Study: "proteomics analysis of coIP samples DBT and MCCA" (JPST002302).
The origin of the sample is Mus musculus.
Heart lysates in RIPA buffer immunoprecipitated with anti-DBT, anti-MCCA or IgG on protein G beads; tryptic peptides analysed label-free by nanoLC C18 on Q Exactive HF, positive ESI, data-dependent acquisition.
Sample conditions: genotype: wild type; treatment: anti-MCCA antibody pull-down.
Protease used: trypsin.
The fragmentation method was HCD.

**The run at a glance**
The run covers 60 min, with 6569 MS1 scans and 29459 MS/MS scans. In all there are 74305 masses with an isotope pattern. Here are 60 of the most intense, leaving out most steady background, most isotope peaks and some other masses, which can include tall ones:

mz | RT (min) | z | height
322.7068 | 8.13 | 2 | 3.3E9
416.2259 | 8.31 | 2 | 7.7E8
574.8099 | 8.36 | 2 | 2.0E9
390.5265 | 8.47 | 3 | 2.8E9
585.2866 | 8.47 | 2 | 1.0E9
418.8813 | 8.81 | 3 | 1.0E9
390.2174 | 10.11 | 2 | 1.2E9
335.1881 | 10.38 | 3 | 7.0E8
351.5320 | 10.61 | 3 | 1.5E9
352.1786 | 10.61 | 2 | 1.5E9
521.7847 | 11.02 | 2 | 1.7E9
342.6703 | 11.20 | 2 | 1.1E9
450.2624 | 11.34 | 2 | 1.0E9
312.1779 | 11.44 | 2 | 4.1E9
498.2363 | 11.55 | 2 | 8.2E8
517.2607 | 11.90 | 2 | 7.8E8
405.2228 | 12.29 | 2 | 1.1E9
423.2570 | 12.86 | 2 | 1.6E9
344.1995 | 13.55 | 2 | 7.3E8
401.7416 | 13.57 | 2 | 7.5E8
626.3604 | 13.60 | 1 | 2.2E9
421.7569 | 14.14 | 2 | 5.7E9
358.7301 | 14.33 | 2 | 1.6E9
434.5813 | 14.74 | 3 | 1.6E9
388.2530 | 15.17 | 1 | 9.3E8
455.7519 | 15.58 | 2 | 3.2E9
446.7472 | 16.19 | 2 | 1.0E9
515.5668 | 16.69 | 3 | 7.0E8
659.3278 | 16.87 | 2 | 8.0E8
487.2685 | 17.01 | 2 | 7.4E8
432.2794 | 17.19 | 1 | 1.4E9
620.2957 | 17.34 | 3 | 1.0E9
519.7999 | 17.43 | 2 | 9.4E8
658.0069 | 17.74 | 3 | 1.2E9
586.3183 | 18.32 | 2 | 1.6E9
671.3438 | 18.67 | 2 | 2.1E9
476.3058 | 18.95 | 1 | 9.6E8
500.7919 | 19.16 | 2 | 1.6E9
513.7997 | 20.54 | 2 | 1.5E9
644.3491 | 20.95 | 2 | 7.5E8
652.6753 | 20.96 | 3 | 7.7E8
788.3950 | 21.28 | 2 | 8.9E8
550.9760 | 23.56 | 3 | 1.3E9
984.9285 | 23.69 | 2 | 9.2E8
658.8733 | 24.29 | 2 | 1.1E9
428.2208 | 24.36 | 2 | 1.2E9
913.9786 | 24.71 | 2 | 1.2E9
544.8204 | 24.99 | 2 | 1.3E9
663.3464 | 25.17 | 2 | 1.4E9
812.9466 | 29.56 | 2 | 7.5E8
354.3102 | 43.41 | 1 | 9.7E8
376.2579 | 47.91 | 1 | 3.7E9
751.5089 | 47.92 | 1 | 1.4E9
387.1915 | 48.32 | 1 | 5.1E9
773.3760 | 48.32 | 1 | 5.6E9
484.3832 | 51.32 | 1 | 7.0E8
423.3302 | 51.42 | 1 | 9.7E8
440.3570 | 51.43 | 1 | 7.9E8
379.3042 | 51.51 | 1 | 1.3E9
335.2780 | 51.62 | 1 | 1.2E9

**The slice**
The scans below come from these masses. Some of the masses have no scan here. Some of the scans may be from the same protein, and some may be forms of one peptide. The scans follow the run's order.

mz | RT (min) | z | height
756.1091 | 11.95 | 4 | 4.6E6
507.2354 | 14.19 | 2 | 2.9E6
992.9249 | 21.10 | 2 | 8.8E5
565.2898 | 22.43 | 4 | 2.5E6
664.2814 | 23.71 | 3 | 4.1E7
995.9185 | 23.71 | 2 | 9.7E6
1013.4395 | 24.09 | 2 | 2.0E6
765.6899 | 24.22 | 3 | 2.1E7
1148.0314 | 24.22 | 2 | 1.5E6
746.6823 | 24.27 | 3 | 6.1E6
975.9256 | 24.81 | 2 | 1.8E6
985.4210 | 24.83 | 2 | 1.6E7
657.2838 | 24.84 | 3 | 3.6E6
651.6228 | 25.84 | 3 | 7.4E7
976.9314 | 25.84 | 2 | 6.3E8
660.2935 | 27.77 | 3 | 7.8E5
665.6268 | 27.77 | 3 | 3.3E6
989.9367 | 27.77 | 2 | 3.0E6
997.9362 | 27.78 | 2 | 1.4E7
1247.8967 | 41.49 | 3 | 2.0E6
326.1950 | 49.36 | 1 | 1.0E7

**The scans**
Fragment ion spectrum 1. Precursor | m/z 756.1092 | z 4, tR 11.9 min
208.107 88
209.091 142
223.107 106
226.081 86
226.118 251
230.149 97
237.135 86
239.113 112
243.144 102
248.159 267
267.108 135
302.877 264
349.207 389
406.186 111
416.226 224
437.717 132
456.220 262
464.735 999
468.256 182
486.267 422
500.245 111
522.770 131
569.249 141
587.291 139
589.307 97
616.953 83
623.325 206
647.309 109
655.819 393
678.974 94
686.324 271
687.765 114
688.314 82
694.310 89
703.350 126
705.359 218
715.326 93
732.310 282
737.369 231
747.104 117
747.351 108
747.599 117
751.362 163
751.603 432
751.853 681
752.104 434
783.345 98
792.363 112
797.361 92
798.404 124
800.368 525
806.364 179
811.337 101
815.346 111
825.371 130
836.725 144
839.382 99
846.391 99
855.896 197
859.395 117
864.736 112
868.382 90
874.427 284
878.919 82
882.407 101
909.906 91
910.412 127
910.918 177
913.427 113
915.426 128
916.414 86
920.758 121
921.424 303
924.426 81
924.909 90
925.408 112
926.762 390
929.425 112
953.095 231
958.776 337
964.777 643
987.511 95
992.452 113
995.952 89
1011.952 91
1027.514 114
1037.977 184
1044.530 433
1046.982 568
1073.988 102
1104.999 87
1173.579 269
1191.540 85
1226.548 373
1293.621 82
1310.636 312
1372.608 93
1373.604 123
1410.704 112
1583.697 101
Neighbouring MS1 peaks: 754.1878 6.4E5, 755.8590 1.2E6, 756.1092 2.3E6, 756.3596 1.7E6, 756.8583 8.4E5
What it could be:
#1 KNWVERN(deam)SYSC(cam)SVVHEGLHNHHTTK via the M+1 peak: 85%
#2 something unlisted: 15%
Protein: Immunoglobulin heavy constant gamma 2A (Ighg2a, P01865) (or a close relative)
Interpreted peaks: 226.118 b2-NH3 | 230.149 y2-H2O | 237.135 int. VH | 239.113 int. HT | 243.144 b2 | 248.159 y2 | 267.108 int. HE | 349.207 y3 | 437.717 y7(2+) | 456.220 b7-NH3(2+) | 464.735 b7(2+) | 468.256 y4-H2O | 486.267 y4 | 500.245 int. VERN(deam) | 522.770 y9(2+) | 587.291 y10(2+) | 623.325 y5 | 647.309 y11-NH3(2+) | 655.819 y11(2+) | 705.359 y12(2+) | 737.369 y6 | 751.362 precursor-H2O(4+) | 751.603 precursor-NH3(4+) | 751.853 precursor-NH3(4+) iso1 | 752.104 precursor-NH3(4+) iso2 | 797.361 b13-H2O(2+) | 798.404 y14(2+) | 806.364 b13(2+) | 855.896 b14(2+) | 864.736 y22(3+) | 874.427 y7 | 913.427 y16-NH3(2+) | 915.426 b15-H2O(2+) | 924.426 b15(2+) | 926.762 y23(3+) | 958.776 b24(3+) | 964.777 y24(3+) | 987.511 y8 | 1027.514 y9-NH3 | 1037.977 y18-H2O(2+) | 1044.530 y9 | 1046.982 y18(2+) | 1173.579 y10 | 1310.636 y11

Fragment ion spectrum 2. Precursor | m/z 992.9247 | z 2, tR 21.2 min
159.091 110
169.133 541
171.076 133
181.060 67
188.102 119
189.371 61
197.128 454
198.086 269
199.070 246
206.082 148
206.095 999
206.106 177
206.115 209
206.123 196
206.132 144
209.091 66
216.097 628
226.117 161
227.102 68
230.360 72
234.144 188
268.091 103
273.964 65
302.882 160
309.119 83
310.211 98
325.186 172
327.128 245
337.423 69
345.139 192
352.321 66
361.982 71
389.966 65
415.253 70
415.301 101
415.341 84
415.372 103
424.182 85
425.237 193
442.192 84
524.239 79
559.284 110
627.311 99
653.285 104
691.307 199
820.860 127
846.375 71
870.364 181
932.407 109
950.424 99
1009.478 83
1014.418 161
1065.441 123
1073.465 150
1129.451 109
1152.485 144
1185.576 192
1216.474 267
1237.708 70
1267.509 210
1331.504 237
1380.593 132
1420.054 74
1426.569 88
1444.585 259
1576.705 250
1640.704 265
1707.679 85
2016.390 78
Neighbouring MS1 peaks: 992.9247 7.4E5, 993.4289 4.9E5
What it could be:
#1 NTEPVLDSDGSYFM(diox)YSK: 85%
#2 something unlisted: 15%
Protein: Immunoglobulin heavy constant gamma 2A (Ighg2a, P01865) (or a close relative)
Interpreted peaks: 188.102 a2 | 198.086 b2-H2O | 199.070 b2-NH3 | 216.097 b2 | 234.144 y2 | 310.211 int. PVL | 327.128 b3-H2O | 345.139 b3 | 424.182 b4-H2O | 425.237 int. PVLD | 442.192 b4 | 524.239 b5-NH3 | 820.860 y14(2+) | 870.364 y6 | 1014.418 y8 | 1129.451 y9 | 1216.474 y10 | 1331.504 y11 | 1426.569 y12-H2O | 1444.585 y12 | 1640.704 y14

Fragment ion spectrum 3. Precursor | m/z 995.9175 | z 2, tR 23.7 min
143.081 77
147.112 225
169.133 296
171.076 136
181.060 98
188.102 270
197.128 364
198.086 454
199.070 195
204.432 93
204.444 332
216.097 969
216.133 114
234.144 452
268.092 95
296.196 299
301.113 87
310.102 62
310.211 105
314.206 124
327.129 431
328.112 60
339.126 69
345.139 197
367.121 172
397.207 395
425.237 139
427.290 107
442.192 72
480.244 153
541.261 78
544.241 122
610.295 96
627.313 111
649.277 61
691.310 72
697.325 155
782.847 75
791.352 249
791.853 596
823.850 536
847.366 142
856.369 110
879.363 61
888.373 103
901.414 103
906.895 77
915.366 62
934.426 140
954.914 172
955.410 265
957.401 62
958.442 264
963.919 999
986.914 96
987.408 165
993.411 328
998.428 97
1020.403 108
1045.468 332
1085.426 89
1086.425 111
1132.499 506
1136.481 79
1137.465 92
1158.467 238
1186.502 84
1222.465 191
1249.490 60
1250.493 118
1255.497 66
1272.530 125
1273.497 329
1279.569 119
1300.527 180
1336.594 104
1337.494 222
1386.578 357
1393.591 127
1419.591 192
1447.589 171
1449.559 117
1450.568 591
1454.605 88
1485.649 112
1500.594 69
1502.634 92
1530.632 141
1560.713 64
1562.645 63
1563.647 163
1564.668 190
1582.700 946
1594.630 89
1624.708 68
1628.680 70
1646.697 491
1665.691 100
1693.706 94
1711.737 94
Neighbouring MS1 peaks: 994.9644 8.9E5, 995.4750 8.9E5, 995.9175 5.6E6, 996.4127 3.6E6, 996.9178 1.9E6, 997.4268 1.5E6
Relative to scan 2, this peptide measures about 5.99 Da heavier. Shared peaks include scan 2's b2, b3, b4 and y2. Moved by the same mass, divided by the ion's charge: that scan's y10 to 1222.465, y11 to 1337.494, y12 to 1450.568, y14 to 1646.697, y14(2+) to 823.850.
What it could be:
#1 NTEPVLDSDGSYFM(ox)YSK and a sodium ion in place of a proton (+21.982 Da), position not fixed by the fragments: 90%
Protein: Immunoglobulin heavy constant gamma 2A (Ighg2a, P01865) (or a close relative)
Interpreted peaks: 147.112 y1 | 188.102 a2 | 198.086 b2-H2O | 199.070 b2-NH3 | 216.097 b2 | 216.133 y2-H2O | 234.144 y2 | 310.211 int. PVL | 327.129 b3-H2O | 328.112 b3-NH3 | 345.139 b3 | 397.207 y3 | 425.237 int. PVLD | 442.192 b4 | 480.244 y4-CH4SO | 541.261 b5 | 544.241 y4 | 627.313 y5-CH4SO | 649.277 int. PVLDSD(na) | 691.310 y5 | 791.853 y14-CH4SO(2+) | 823.850 y14(2+) | 856.369 y15-CH4SO(2+) | 879.363 y15-H2O(2+) | 888.373 y15(2+) | 934.426 y8-CH4SO | 963.919 precursor-CH4SO(2+) | 986.914 precursor-H2O(2+) | 987.408 precursor-NH3(2+) | 993.411 b9 | 998.428 y8 | 1137.465 b11 | 1158.467 y10-CH4SO | 1222.465 y10 | 1272.530 a12 | 1273.497 y11-CH4SO | 1300.527 b12 | 1337.494 y11 | 1386.578 y12-CH4SO | 1419.591 a13 | 1447.589 b13 | 1450.568 y12 | 1485.649 y13-CH4SO | 1530.632 b14-CH4SO | 1582.700 y14-CH4SO | 1594.630 b14 | 1628.680 y14-H2O | 1646.697 y14 | 1711.737 y15-CH4SO

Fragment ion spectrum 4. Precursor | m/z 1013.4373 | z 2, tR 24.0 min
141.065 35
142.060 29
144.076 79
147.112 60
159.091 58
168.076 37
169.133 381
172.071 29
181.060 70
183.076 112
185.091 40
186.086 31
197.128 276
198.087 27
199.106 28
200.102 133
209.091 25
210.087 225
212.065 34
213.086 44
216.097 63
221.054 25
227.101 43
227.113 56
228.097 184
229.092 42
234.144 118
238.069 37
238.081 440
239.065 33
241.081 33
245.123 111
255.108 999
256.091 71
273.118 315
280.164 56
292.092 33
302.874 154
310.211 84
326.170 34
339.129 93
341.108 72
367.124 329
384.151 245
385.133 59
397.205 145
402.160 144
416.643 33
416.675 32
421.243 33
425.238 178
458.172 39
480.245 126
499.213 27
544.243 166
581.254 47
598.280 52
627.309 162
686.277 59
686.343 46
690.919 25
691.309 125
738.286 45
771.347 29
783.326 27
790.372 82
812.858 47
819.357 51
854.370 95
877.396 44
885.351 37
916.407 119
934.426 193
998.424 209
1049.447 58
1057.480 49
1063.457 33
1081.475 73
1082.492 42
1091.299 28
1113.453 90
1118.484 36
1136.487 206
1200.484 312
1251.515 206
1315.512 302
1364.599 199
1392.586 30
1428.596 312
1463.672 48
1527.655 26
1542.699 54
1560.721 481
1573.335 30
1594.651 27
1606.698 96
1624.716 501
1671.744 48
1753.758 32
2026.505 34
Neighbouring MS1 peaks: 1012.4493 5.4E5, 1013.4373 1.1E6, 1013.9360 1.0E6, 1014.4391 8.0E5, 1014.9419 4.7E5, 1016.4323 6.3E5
Compared with scan 3, the neutral mass is about 35.04 Da heavier. The peaks in common include that scan's y1, y2, y3, y4, y5 and y8.
What it could be:
#1 (cam)-NTEPVLDSDGSYFM(ox)YSK: 85%
#2 something unlisted: 15%
Protein: Immunoglobulin heavy constant gamma 2A (Ighg2a, P01865) (or a close relative)
Interpreted peaks: 144.076 a1 | 147.112 y1 | 169.133 int. PV-CO | 172.071 b1 | 197.128 int. PV | 199.106 int. EP-CO | 209.091 int. EP-H2O | 227.101 int. EP | 234.144 y2 | 245.123 a2 | 255.108 b2-H2O | 256.091 b2-NH3 | 273.118 b2 | 310.211 int. PVL | 326.170 int. EPV | 384.151 b3-H2O | 385.133 b3-NH3 | 397.205 y3 | 402.160 b3 | 425.238 int. PVLD | 458.172 int. YFM(ox) | 480.245 y4-CH4SO | 499.213 b4 | 544.243 y4 | 581.254 b5-NH3 | 598.280 b5 | 627.309 y5-CH4SO | 691.309 y5 | 790.372 y6-CH4SO | 812.858 y14(2+) | 854.370 y6 | 934.426 y8-CH4SO | 998.424 y8 | 1049.447 y9-CH4SO | 1113.453 y9 | 1136.487 y10-CH4SO | 1200.484 y10 | 1251.515 y11-CH4SO | 1315.512 y11 | 1364.599 y12-CH4SO | 1428.596 y12 | 1463.672 y13-CH4SO | 1527.655 y13 | 1560.721 y14-CH4SO | 1606.698 y14-H2O | 1624.716 y14 | 1753.758 y15

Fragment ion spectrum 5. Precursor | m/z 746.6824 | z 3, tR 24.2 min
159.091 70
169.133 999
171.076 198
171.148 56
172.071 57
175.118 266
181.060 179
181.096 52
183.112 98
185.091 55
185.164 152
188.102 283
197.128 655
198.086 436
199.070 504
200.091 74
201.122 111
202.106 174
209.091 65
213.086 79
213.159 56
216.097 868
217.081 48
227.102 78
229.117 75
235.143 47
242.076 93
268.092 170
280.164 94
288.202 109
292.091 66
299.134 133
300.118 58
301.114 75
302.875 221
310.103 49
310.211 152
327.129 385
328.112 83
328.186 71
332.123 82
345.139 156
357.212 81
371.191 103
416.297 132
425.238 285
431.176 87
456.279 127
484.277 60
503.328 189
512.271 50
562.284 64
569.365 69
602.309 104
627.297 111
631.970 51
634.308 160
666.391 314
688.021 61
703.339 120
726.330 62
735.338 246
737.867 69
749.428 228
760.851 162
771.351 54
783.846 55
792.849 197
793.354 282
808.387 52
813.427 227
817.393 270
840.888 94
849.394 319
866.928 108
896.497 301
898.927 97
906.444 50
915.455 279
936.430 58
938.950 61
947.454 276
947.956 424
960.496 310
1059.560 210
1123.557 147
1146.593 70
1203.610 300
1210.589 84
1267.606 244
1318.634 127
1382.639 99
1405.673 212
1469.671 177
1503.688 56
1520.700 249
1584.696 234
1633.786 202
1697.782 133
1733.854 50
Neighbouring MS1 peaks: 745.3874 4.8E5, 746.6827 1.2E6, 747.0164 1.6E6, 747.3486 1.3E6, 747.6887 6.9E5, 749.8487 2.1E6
Against scan 3, this peptide measures about 247.20 Da heavier. The peaks in common include scan 3's b2 and b3. Shifted by that mass, divided by the ion's charge: scan 3's y10 to 1469.671 (y12 here), y11 to 1584.696 (y13 here), y12 to 1697.782 (y14 here), y14(2+) to 947.454 (y16(2+) here).
What it could be:
#1 NTEPVLDSDGSYFM(ox)YSKLR: 99%
Protein: Immunoglobulin heavy constant gamma 2A (Ighg2a, P01865) (or a close relative)
Interpreted peaks: 169.133 int. PV-CO | 175.118 y1 | 185.164 int. VL-CO | 188.102 a2 | 197.128 int. PV | 198.086 b2-H2O | 199.070 b2-NH3 | 201.122 int. LD-CO | 209.091 int. EP-H2O | 213.159 int. VL | 216.097 b2 | 227.102 int. EP | 229.117 int. LD | 288.202 y2 | 310.211 int. PVL | 327.129 b3-H2O | 328.112 b3-NH3 | 328.186 int. VLD | 345.139 b3 | 416.297 y3 | 425.238 int. PVLD | 431.176 int. LDSD | 503.328 y4 | 512.271 int. PVLDS | 562.284 y8(2+) | 602.309 y10-CH4SO(2+) | 627.297 int. PVLDSD | 631.970 y16(3+) | 634.308 y10(2+) | 666.391 y5 | 703.339 y12-CH4SO(2+) | 726.330 y12-H2O(2+) | 735.338 y12(2+) | 749.428 y6-CH4SO | 760.851 y13-CH4SO(2+) | 783.846 y13-H2O(2+) | 792.849 y13(2+) | 793.354 y13(2+) iso1 | 813.427 y6 | 817.393 y14-CH4SO(2+) | 849.394 y14(2+) | 866.928 y15-CH4SO(2+) | 896.497 y7-CH4SO | 898.927 y15(2+) | 915.455 y16-CH4SO(2+) | 947.454 y16(2+) | 947.956 y16(2+) iso1 | 960.496 y7 | 1059.560 y8-CH4SO | 1123.557 y8 | 1146.593 y9-CH4SO | 1203.610 y10-CH4SO | 1210.589 y9 | 1267.606 y10 | 1318.634 y11-CH4SO | 1382.639 y11 | 1405.673 y12-CH4SO | 1469.671 y12 | 1520.700 y13-CH4SO | 1584.696 y13 | 1633.786 y14-CH4SO | 1697.782 y14

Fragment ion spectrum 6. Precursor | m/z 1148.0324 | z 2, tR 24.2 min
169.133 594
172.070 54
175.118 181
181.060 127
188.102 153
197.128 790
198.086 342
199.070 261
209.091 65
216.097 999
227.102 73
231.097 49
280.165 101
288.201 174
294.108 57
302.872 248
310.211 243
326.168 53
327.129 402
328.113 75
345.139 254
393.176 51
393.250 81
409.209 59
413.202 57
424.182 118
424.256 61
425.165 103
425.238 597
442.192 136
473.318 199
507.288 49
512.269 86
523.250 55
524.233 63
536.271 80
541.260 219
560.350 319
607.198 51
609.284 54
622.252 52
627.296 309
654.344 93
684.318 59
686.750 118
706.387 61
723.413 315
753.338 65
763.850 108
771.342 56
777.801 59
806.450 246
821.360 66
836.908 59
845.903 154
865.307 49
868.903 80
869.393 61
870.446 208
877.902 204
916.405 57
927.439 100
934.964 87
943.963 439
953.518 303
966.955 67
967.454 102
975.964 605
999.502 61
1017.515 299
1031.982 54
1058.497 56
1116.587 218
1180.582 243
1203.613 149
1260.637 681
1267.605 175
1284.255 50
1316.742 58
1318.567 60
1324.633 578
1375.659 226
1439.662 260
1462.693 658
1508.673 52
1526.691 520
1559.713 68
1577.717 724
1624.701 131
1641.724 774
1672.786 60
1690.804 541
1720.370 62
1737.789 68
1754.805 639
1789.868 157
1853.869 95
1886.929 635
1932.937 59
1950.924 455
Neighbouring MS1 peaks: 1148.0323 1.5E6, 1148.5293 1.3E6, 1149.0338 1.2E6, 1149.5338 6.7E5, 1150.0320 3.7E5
Compared with scan 5, the neutral mass is about 57.02 Da heavier. The peaks in common include scan 5's b2, b3, y1 and y2. Shifted by that mass: that scan's y3 to 473.318, y4 to 560.350, y5 to 723.413, y6 to 870.446, y7 to 1017.515.
What it could be:
#1 NTEPVLDSDGSYFM(ox)YSK(cam)LR: 90%
Protein: Immunoglobulin heavy constant gamma 2A (Ighg2a, P01865) (or a close relative)
Interpreted peaks: 169.133 int. PV-CO | 175.118 y1 | 188.102 a2 | 197.128 int. PV | 198.086 b2-H2O | 199.070 b2-NH3 | 209.091 int. EP-H2O | 216.097 b2 | 227.102 int. EP | 231.097 int. TE | 288.201 y2 | 310.211 int. PVL | 326.168 int. EPV | 327.129 b3-H2O | 328.113 b3-NH3 | 345.139 b3 | 424.182 b4-H2O | 425.165 b4-NH3 | 425.238 int. PVLD | 442.192 b4 | 473.318 y3 | 512.269 int. PVLDS | 523.250 b5-H2O | 524.233 b5-NH3 | 541.260 b5 | 560.350 y4 | 627.296 int. PVLDSD | 654.344 b6 | 706.387 y5-NH3 | 723.413 y5 | 763.850 y12(2+) | 806.450 y6-CH4SO | 821.360 y13(2+) | 845.903 y14-CH4SO(2+) | 868.903 y14-H2O(2+) | 869.393 y14-NH3(2+) | 870.446 y6 | 877.902 y14(2+) | 927.439 y15(2+) | 943.963 y16-CH4SO(2+) | 953.518 y7-CH4SO | 966.955 y16-H2O(2+) | 967.454 y16-NH3(2+) | 975.964 y16(2+) | 999.502 y7-H2O | 1017.515 y7 | 1116.587 y8-CH4SO | 1180.582 y8 | 1203.613 y9-CH4SO | 1260.637 y10-CH4SO | 1267.605 y9 | 1324.633 y10 | 1375.659 y11-CH4SO | 1439.662 y11 | 1462.693 y12-CH4SO | 1508.673 y12-H2O | 1526.691 y12 | 1577.717 y13-CH4SO | 1624.701 y13-NH3 | 1641.724 y13 | 1690.804 y14-CH4SO | 1737.789 y14-NH3 | 1754.805 y14 | 1789.868 y15-CH4SO | 1853.869 y15 | 1886.929 y16-CH4SO | 1950.924 y16

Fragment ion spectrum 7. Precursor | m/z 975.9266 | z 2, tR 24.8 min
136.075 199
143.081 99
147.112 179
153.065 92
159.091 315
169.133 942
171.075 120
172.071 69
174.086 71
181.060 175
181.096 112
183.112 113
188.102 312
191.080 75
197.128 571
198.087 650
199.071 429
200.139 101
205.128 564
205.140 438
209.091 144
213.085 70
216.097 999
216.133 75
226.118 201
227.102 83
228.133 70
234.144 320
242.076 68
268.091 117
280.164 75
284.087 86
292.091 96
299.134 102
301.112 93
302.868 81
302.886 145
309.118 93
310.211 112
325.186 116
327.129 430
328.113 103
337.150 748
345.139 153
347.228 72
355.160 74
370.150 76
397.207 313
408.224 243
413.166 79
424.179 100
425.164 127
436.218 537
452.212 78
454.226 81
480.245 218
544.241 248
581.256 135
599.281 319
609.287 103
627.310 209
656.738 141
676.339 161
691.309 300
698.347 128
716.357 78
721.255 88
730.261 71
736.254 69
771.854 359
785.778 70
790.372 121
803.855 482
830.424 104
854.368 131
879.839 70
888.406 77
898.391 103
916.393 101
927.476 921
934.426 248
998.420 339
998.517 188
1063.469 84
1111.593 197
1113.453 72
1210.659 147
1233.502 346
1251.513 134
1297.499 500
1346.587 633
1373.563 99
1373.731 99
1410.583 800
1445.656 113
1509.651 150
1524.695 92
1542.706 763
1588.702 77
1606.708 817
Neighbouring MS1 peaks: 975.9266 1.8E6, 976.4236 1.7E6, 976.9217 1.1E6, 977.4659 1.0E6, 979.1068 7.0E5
What it could be:
#1 NTEPVLD(-h2o)SDGSYFM(ox)YSK: 45%
#2 NTEPVLDS(-h2o)DGSYFM(ox)YSK: 40%
#3 something unlisted: 15%
The peaks do not settle the modification site.
Protein: Immunoglobulin heavy constant gamma 2A (Ighg2a, P01865) (or a close relative)
Interpreted peaks for the leading candidate: 136.075 imm(Y) | 147.112 y1 | 188.102 a2 | 198.087 b2-H2O | 199.071 b2-NH3 | 216.097 b2 | 216.133 y2-H2O | 234.144 y2 | 310.211 int. PVL | 327.129 b3-H2O | 328.113 b3-NH3 | 345.139 b3 | 397.207 y3 | 413.166 int. LD(-h2o)SD | 424.179 b4-H2O | 425.164 b4-NH3 | 480.245 y4-CH4SO | 544.241 y4 | 609.287 int. PVLD(-h2o)SD | 627.310 y5-CH4SO | 691.309 y5 | 771.854 y14-CH4SO(2+) | 790.372 y6-CH4SO | 803.855 y14(2+) | 854.368 y6 | 934.426 y8-CH4SO | 998.420 y8 | 1113.453 y9 | 1233.502 y11-CH4SO | 1297.499 y11 | 1346.587 y12-CH4SO | 1410.583 y12 | 1445.656 y13-CH4SO | 1509.651 y13 | 1542.706 y14-CH4SO | 1588.702 y14-H2O | 1606.708 y14

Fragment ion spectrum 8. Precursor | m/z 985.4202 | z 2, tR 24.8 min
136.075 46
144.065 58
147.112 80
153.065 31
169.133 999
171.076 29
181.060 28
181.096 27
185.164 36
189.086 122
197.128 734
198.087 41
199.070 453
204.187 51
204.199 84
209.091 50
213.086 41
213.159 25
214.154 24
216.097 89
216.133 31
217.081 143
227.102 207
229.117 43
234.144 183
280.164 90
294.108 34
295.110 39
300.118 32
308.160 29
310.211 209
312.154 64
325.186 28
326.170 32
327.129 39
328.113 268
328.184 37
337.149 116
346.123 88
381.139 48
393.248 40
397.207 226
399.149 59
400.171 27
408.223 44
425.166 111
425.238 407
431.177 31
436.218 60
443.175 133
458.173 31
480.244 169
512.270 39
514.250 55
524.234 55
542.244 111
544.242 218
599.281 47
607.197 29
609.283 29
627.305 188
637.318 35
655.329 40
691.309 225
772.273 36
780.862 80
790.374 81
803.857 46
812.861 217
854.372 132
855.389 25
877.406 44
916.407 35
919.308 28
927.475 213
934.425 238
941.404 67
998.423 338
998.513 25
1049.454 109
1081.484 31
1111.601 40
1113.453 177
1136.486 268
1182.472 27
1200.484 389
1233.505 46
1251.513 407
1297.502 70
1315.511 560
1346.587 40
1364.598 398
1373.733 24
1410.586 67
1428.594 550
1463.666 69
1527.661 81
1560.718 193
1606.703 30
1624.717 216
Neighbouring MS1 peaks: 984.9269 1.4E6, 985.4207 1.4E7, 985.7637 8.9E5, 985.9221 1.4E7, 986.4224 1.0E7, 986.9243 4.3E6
Relative to scan 4, this peptide measures about 56.03 Da lighter. Shared peaks include that scan's y8, y9, y10, y11, y12, y13, y14 and y14(2+). Moved by the same mass: scan 4's b2 to 217.081, b3 to 346.123, b4 to 443.175, b5 to 542.244.
What it could be:
#1 N(deam)TEPVLDSDGSYFM(ox)YSK: 98%
Protein: Immunoglobulin heavy constant gamma 2A (Ighg2a, P01865) (or a close relative)
Interpreted peaks: 136.075 imm(Y) | 147.112 y1 | 169.133 int. PV-CO | 185.164 int. VL-CO | 189.086 a2 | 197.128 int. PV | 199.070 b2-H2O | 209.091 int. EP-H2O | 213.159 int. VL | 216.133 y2-H2O | 217.081 b2 | 227.102 int. EP | 229.117 int. LD | 234.144 y2 | 295.110 int. FM(ox) | 308.160 int. EPV-H2O | 310.211 int. PVL | 326.170 int. EPV | 328.113 b3-H2O | 328.184 int. VLD | 346.123 b3 | 397.207 y3 | 425.166 b4-H2O | 425.238 int. PVLD | 431.177 int. LDSD | 443.175 b4 | 458.173 int. YFM(ox) | 480.244 y4-CH4SO | 512.270 int. PVLDS | 514.250 a5 | 524.234 b5-H2O | 542.244 b5 | 544.242 y4 | 637.318 b6-H2O | 655.329 b6 | 691.309 y5 | 780.862 y14-CH4SO(2+) | 790.374 y6-CH4SO | 803.857 y14-H2O(2+) | 812.861 y14(2+) | 854.372 y6 | 877.406 y7-CH4SO | 934.425 y8-CH4SO | 941.404 y7 | 998.423 y8 | 1049.454 y9-CH4SO | 1113.453 y9 | 1136.486 y10-CH4SO | 1182.472 y10-H2O | 1200.484 y10 | 1251.513 y11-CH4SO | 1297.502 y11-H2O | 1315.511 y11 | 1364.598 y12-CH4SO | 1410.586 y12-H2O | 1428.594 y12 | 1463.666 y13-CH4SO | 1527.661 y13 | 1560.718 y14-CH4SO | 1606.703 y14-H2O | 1624.717 y14

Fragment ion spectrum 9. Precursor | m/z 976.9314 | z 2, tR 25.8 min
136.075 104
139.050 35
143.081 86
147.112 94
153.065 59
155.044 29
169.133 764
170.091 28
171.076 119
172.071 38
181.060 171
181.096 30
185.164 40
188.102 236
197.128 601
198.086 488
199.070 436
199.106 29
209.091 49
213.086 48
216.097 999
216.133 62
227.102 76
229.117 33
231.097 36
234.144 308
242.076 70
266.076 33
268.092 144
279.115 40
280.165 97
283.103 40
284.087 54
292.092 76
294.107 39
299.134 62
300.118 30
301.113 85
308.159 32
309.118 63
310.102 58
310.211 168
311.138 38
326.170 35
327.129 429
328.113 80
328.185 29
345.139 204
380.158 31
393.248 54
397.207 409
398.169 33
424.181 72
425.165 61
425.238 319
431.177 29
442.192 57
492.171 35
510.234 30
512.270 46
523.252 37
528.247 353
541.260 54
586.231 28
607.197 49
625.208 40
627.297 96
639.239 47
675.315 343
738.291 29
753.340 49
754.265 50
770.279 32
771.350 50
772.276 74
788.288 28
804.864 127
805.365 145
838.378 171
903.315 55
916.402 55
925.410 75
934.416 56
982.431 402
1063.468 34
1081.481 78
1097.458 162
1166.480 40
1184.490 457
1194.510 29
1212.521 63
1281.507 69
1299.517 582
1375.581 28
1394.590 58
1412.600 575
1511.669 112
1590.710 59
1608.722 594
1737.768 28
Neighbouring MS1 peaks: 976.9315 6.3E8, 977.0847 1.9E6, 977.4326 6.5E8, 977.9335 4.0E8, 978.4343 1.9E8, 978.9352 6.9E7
Against scan 2, this peptide measures about 31.99 Da lighter. Recurring here: that scan's b2, b3, b4 and y2. Shifted by that mass: that scan's y6 to 838.378, y8 to 982.431, y9 to 1097.458, y10 to 1184.490, y11 to 1299.517.
What it could be:
#1 NTEPVLDSDGSYFMYSK: 99%
Protein: Immunoglobulin heavy constant gamma 2A (Ighg2a, P01865) (or a close relative)
Interpreted peaks: 136.075 imm(Y) | 147.112 y1 | 169.133 int. PV-CO | 188.102 a2 | 197.128 int. PV | 198.086 b2-H2O | 199.070 b2-NH3 | 199.106 int. EP-CO | 209.091 int. EP-H2O | 213.086 int. TE-H2O | 216.097 b2 | 216.133 y2-H2O | 227.102 int. EP | 229.117 int. LD | 231.097 int. TE | 234.144 y2 | 279.115 int. FM | 308.159 int. EPV-H2O | 310.211 int. PVL | 311.138 int. YF | 326.170 int. EPV | 327.129 b3-H2O | 328.113 b3-NH3 | 328.185 int. VLD | 345.139 b3 | 380.158 int. SYF-H2O | 397.207 y3 | 398.169 int. SYF | 424.181 b4-H2O | 425.165 b4-NH3 | 425.238 int. PVLD | 431.177 int. LDSD | 442.192 b4 | 510.234 y4-H2O | 512.270 int. PVLDS | 523.252 b5-H2O | 528.247 y4 | 541.260 b5 | 627.297 int. PVLDSD | 675.315 y5 | 804.864 y14(2+) | 805.365 y14(2+) iso1 | 838.378 y6 | 925.410 y7 | 982.431 y8 | 1097.458 y9 | 1166.480 y10-H2O | 1184.490 y10 | 1281.507 y11-H2O | 1299.517 y11 | 1394.590 y12-H2O | 1412.600 y12 | 1511.669 y13 | 1590.710 y14-H2O | 1608.722 y14 | 1737.768 y15

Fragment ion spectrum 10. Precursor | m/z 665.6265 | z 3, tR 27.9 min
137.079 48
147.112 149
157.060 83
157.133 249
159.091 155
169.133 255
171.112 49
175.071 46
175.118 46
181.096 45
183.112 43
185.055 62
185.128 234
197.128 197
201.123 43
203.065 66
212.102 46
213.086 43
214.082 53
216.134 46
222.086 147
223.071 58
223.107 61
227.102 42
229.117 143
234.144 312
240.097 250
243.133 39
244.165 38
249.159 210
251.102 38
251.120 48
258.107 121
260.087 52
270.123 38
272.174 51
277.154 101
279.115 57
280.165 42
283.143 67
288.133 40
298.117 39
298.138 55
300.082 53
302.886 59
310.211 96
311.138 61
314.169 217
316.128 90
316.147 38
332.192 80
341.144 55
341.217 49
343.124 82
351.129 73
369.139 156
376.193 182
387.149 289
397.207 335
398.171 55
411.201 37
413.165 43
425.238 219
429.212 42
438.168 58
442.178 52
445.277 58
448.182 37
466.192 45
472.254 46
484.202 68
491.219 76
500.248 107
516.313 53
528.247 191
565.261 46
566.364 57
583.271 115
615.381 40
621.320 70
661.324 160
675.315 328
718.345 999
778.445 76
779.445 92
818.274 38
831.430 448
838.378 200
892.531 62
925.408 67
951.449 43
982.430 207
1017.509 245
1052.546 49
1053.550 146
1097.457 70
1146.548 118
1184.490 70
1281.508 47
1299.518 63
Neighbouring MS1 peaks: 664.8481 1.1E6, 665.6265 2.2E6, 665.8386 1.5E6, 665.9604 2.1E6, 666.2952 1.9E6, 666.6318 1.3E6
Against scan 9, this peptide measures about 42.01 Da heavier. Recurring here: that scan's y4, y5, y6, y7, y8, y9, y10 and y11. Shifted by that mass: scan 9's b2 to 258.107, b3 to 387.149, b4 to 484.202, b5 to 583.271.
What it could be:
#1 (ac)-NTEPVLDSDGSYFMYSK: 90%
Protein: Immunoglobulin heavy constant gamma 2A (Ighg2a, P01865) (or a close relative)
Interpreted peaks: 147.112 y1 | 157.060 b1 | 216.134 y2-H2O | 234.144 y2 | 240.097 b2-H2O | 258.107 b2 | 260.087 int. SDG | 298.138 int. LDS-H2O | 310.211 int. PVL | 316.147 int. LDS | 369.139 b3-H2O | 387.149 b3 | 397.207 y3 | 398.171 int. SYF | 425.238 int. PVLD | 442.178 int. YFM | 466.192 b4-H2O | 484.202 b4 | 528.247 y4 | 565.261 b5-H2O | 583.271 b5 | 675.315 y5 | 838.378 y6 | 925.408 y7 | 982.430 y8 | 1097.457 y9 | 1184.490 y10 | 1281.508 y11-H2O | 1299.518 y11

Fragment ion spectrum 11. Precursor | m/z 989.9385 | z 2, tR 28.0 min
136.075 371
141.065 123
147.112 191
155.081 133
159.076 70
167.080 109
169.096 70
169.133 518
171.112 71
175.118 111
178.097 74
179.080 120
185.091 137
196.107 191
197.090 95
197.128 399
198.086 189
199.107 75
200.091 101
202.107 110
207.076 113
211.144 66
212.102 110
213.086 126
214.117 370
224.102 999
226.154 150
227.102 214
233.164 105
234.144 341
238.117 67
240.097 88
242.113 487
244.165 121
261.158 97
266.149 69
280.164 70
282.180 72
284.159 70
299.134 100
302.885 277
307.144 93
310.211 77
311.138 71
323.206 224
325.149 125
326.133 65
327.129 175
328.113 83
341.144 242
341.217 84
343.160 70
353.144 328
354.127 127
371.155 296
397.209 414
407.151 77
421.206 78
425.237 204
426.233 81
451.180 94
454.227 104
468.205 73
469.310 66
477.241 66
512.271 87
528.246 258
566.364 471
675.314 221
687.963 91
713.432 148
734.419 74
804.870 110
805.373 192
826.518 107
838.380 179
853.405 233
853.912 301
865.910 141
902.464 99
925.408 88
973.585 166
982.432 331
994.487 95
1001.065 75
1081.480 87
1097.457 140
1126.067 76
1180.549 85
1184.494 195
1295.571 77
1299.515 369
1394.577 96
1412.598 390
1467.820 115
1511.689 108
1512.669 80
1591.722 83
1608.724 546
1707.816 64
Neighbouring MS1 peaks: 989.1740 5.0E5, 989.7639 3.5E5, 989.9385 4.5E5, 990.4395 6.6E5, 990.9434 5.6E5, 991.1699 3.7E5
Compared with scan 9, this peptide measures about 26.01 Da heavier. Recurring here: that scan's y7, y8, y9, y10, y11, y12, y14 and y14(2+). Shifted by that mass: that scan's b2 to 242.113, b3 to 371.155, b4 to 468.205.
What it could be:
#1 (+26)-NTEPVLDSDGSYFMYSK: 85%
#2 something unlisted: 15%
Protein: Immunoglobulin heavy constant gamma 2A (Ighg2a, P01865) (or a close relative)
Interpreted peaks: 136.075 imm(Y) | 141.065 b1 | 147.112 y1 | 169.133 int. PV-CO | 197.128 int. PV | 199.107 int. EP-CO | 214.117 a2 | 224.102 b2-H2O | 227.102 int. EP | 234.144 y2 | 242.113 b2 | 310.211 int. PVL | 311.138 int. YF | 343.160 a3 | 353.144 b3-H2O | 354.127 b3-NH3 | 371.155 b3 | 397.209 y3 | 425.237 int. PVLD | 451.180 b4-NH3 | 468.205 b4 | 512.271 int. PVLDS | 528.246 y4 | 675.314 y5 | 804.870 y14(2+) | 805.373 y14(2+) iso1 | 838.380 y6 | 925.408 y7 | 982.432 y8 | 1097.457 y9 | 1184.494 y10 | 1299.515 y11 | 1394.577 y12-H2O | 1412.598 y12 | 1608.724 y14

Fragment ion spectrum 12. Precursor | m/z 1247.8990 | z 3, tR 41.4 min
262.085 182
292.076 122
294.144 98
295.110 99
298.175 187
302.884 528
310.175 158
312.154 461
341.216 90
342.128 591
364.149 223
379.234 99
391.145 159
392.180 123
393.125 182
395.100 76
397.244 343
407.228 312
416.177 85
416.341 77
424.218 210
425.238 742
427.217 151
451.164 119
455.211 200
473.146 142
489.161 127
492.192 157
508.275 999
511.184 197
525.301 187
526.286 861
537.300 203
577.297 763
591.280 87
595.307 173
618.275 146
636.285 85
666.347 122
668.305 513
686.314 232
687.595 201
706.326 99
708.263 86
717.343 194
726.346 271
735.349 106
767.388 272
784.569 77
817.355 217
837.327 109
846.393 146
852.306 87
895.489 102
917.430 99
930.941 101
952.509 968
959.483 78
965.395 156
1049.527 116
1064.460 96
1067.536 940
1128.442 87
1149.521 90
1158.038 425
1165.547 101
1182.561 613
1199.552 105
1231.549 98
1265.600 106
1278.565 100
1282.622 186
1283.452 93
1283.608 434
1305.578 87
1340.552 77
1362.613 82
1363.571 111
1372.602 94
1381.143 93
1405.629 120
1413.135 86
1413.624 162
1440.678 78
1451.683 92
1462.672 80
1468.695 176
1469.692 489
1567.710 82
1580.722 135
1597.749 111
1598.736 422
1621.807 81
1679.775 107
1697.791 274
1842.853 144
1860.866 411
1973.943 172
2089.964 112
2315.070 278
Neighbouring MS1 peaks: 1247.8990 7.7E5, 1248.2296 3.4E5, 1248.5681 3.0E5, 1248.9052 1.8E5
What it could be:
#1 QVTLTC(cam)MVTDFMPEDIYVEWTN(deam)N(deam)GKTELNYK: 99%
Protein: Immunoglobulin heavy constant gamma 2A (Ighg2a, P01865) (or a close relative)
Interpreted peaks: 262.085 int. TC(cam) | 292.076 int. C(cam)M | 310.175 y2 | 312.154 b3-NH3 | 342.128 int. PED | 364.149 int. TDF | 391.145 int. C(cam)MV | 392.180 int. DIY | 393.125 int. TC(cam)M | 416.177 int. N(deam)N(deam)GK | 424.218 y3 | 425.238 b4-NH3 | 455.211 int. PEDI | 492.192 int. TC(cam)MV | 525.301 b5-H2O | 526.286 b5-NH3 | 537.300 y4 | 618.275 int. PEDIY | 666.347 y5 | 686.314 b6-NH3 | 717.343 int. PEDIYV | 726.346 y12-H2O(2+) | 735.349 y12(2+) | 767.388 y6 | 817.355 b7-NH3 | 895.489 y7 | 930.941 y15(2+) | 952.509 y8 | 1049.527 y9-H2O | 1067.536 y9 | 1149.521 b10 | 1158.038 y19(2+) | 1165.547 y10-NH3 | 1182.561 y10 | 1265.600 y11-H2O | 1283.608 y11 | 1451.683 y12-H2O | 1469.692 y12 | 1580.722 y13-H2O | 1598.736 y13 | 1679.775 y14-H2O | 1697.791 y14 | 1842.853 y15-H2O | 1860.866 y15 | 1973.943 y16 | 2315.070 y19

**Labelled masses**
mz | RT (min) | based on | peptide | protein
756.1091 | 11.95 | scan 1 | KNWVERN(deam)SYSC(cam)SVVHEGLHNHHTTK via the M+1 peak | Ighg2a (or a close relative)
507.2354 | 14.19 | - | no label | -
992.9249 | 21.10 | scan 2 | NTEPVLDSDGSYFM(diox)YSK | Ighg2a (or a close relative)
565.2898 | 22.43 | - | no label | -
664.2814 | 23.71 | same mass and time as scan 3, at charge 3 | NTEPVLDSDGSYFM(ox)YSK plus a sodium ion in place of a proton (+21.982 Da), site not determined | Ighg2a (or a close relative)
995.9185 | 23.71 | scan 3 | NTEPVLDSDGSYFM(ox)YSK + a sodium ion in place of a proton (+21.982 Da) (site open) | Ighg2a (or a close relative)
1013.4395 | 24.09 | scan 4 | (cam)-NTEPVLDSDGSYFM(ox)YSK | Ighg2a (or a close relative)
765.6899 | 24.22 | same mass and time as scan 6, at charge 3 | NTEPVLDSDGSYFM(ox)YSK(cam)LR | Ighg2a (or a close relative)
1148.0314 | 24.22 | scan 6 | NTEPVLDSDGSYFM(ox)YSK(cam)LR | Ighg2a (or a close relative)
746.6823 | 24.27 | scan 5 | NTEPVLDSDGSYFM(ox)YSKLR | Ighg2a (or a close relative)
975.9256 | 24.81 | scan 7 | NTEPVLD(-h2o)SDGSYFM(ox)YSK (site uncertain) | Ighg2a (or a close relative)
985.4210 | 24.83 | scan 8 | N(deam)TEPVLDSDGSYFM(ox)YSK | Ighg2a (or a close relative)
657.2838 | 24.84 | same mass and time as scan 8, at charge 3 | N(deam)TEPVLDSDGSYFM(ox)YSK | Ighg2a (or a close relative)
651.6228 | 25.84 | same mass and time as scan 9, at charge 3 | NTEPVLDSDGSYFMYSK | Ighg2a (or a close relative)
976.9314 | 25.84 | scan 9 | NTEPVLDSDGSYFMYSK | Ighg2a (or a close relative)
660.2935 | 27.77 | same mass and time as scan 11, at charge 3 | (+26)-NTEPVLDSDGSYFMYSK | Ighg2a (or a close relative)
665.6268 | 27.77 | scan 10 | (ac)-NTEPVLDSDGSYFMYSK | Ighg2a (or a close relative)
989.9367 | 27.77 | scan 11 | (+26)-NTEPVLDSDGSYFMYSK | Ighg2a (or a close relative)
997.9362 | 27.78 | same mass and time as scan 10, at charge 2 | (ac)-NTEPVLDSDGSYFMYSK | Ighg2a (or a close relative)
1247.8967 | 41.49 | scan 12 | QVTLTC(cam)MVTDFMPEDIYVEWTN(deam)N(deam)GKTELNYK | Ighg2a (or a close relative)
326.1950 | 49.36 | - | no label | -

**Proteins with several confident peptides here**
- Scans 1, 2, 3, 4, 5, 6, 7, 8, 9, 10, 11 and 12: 4 peptides of Immunoglobulin heavy constant gamma 2A (Ighg2a, P01865). These scans cover residues 244-293 and 297-321 of its 398 residues. Each could also come from a close relative.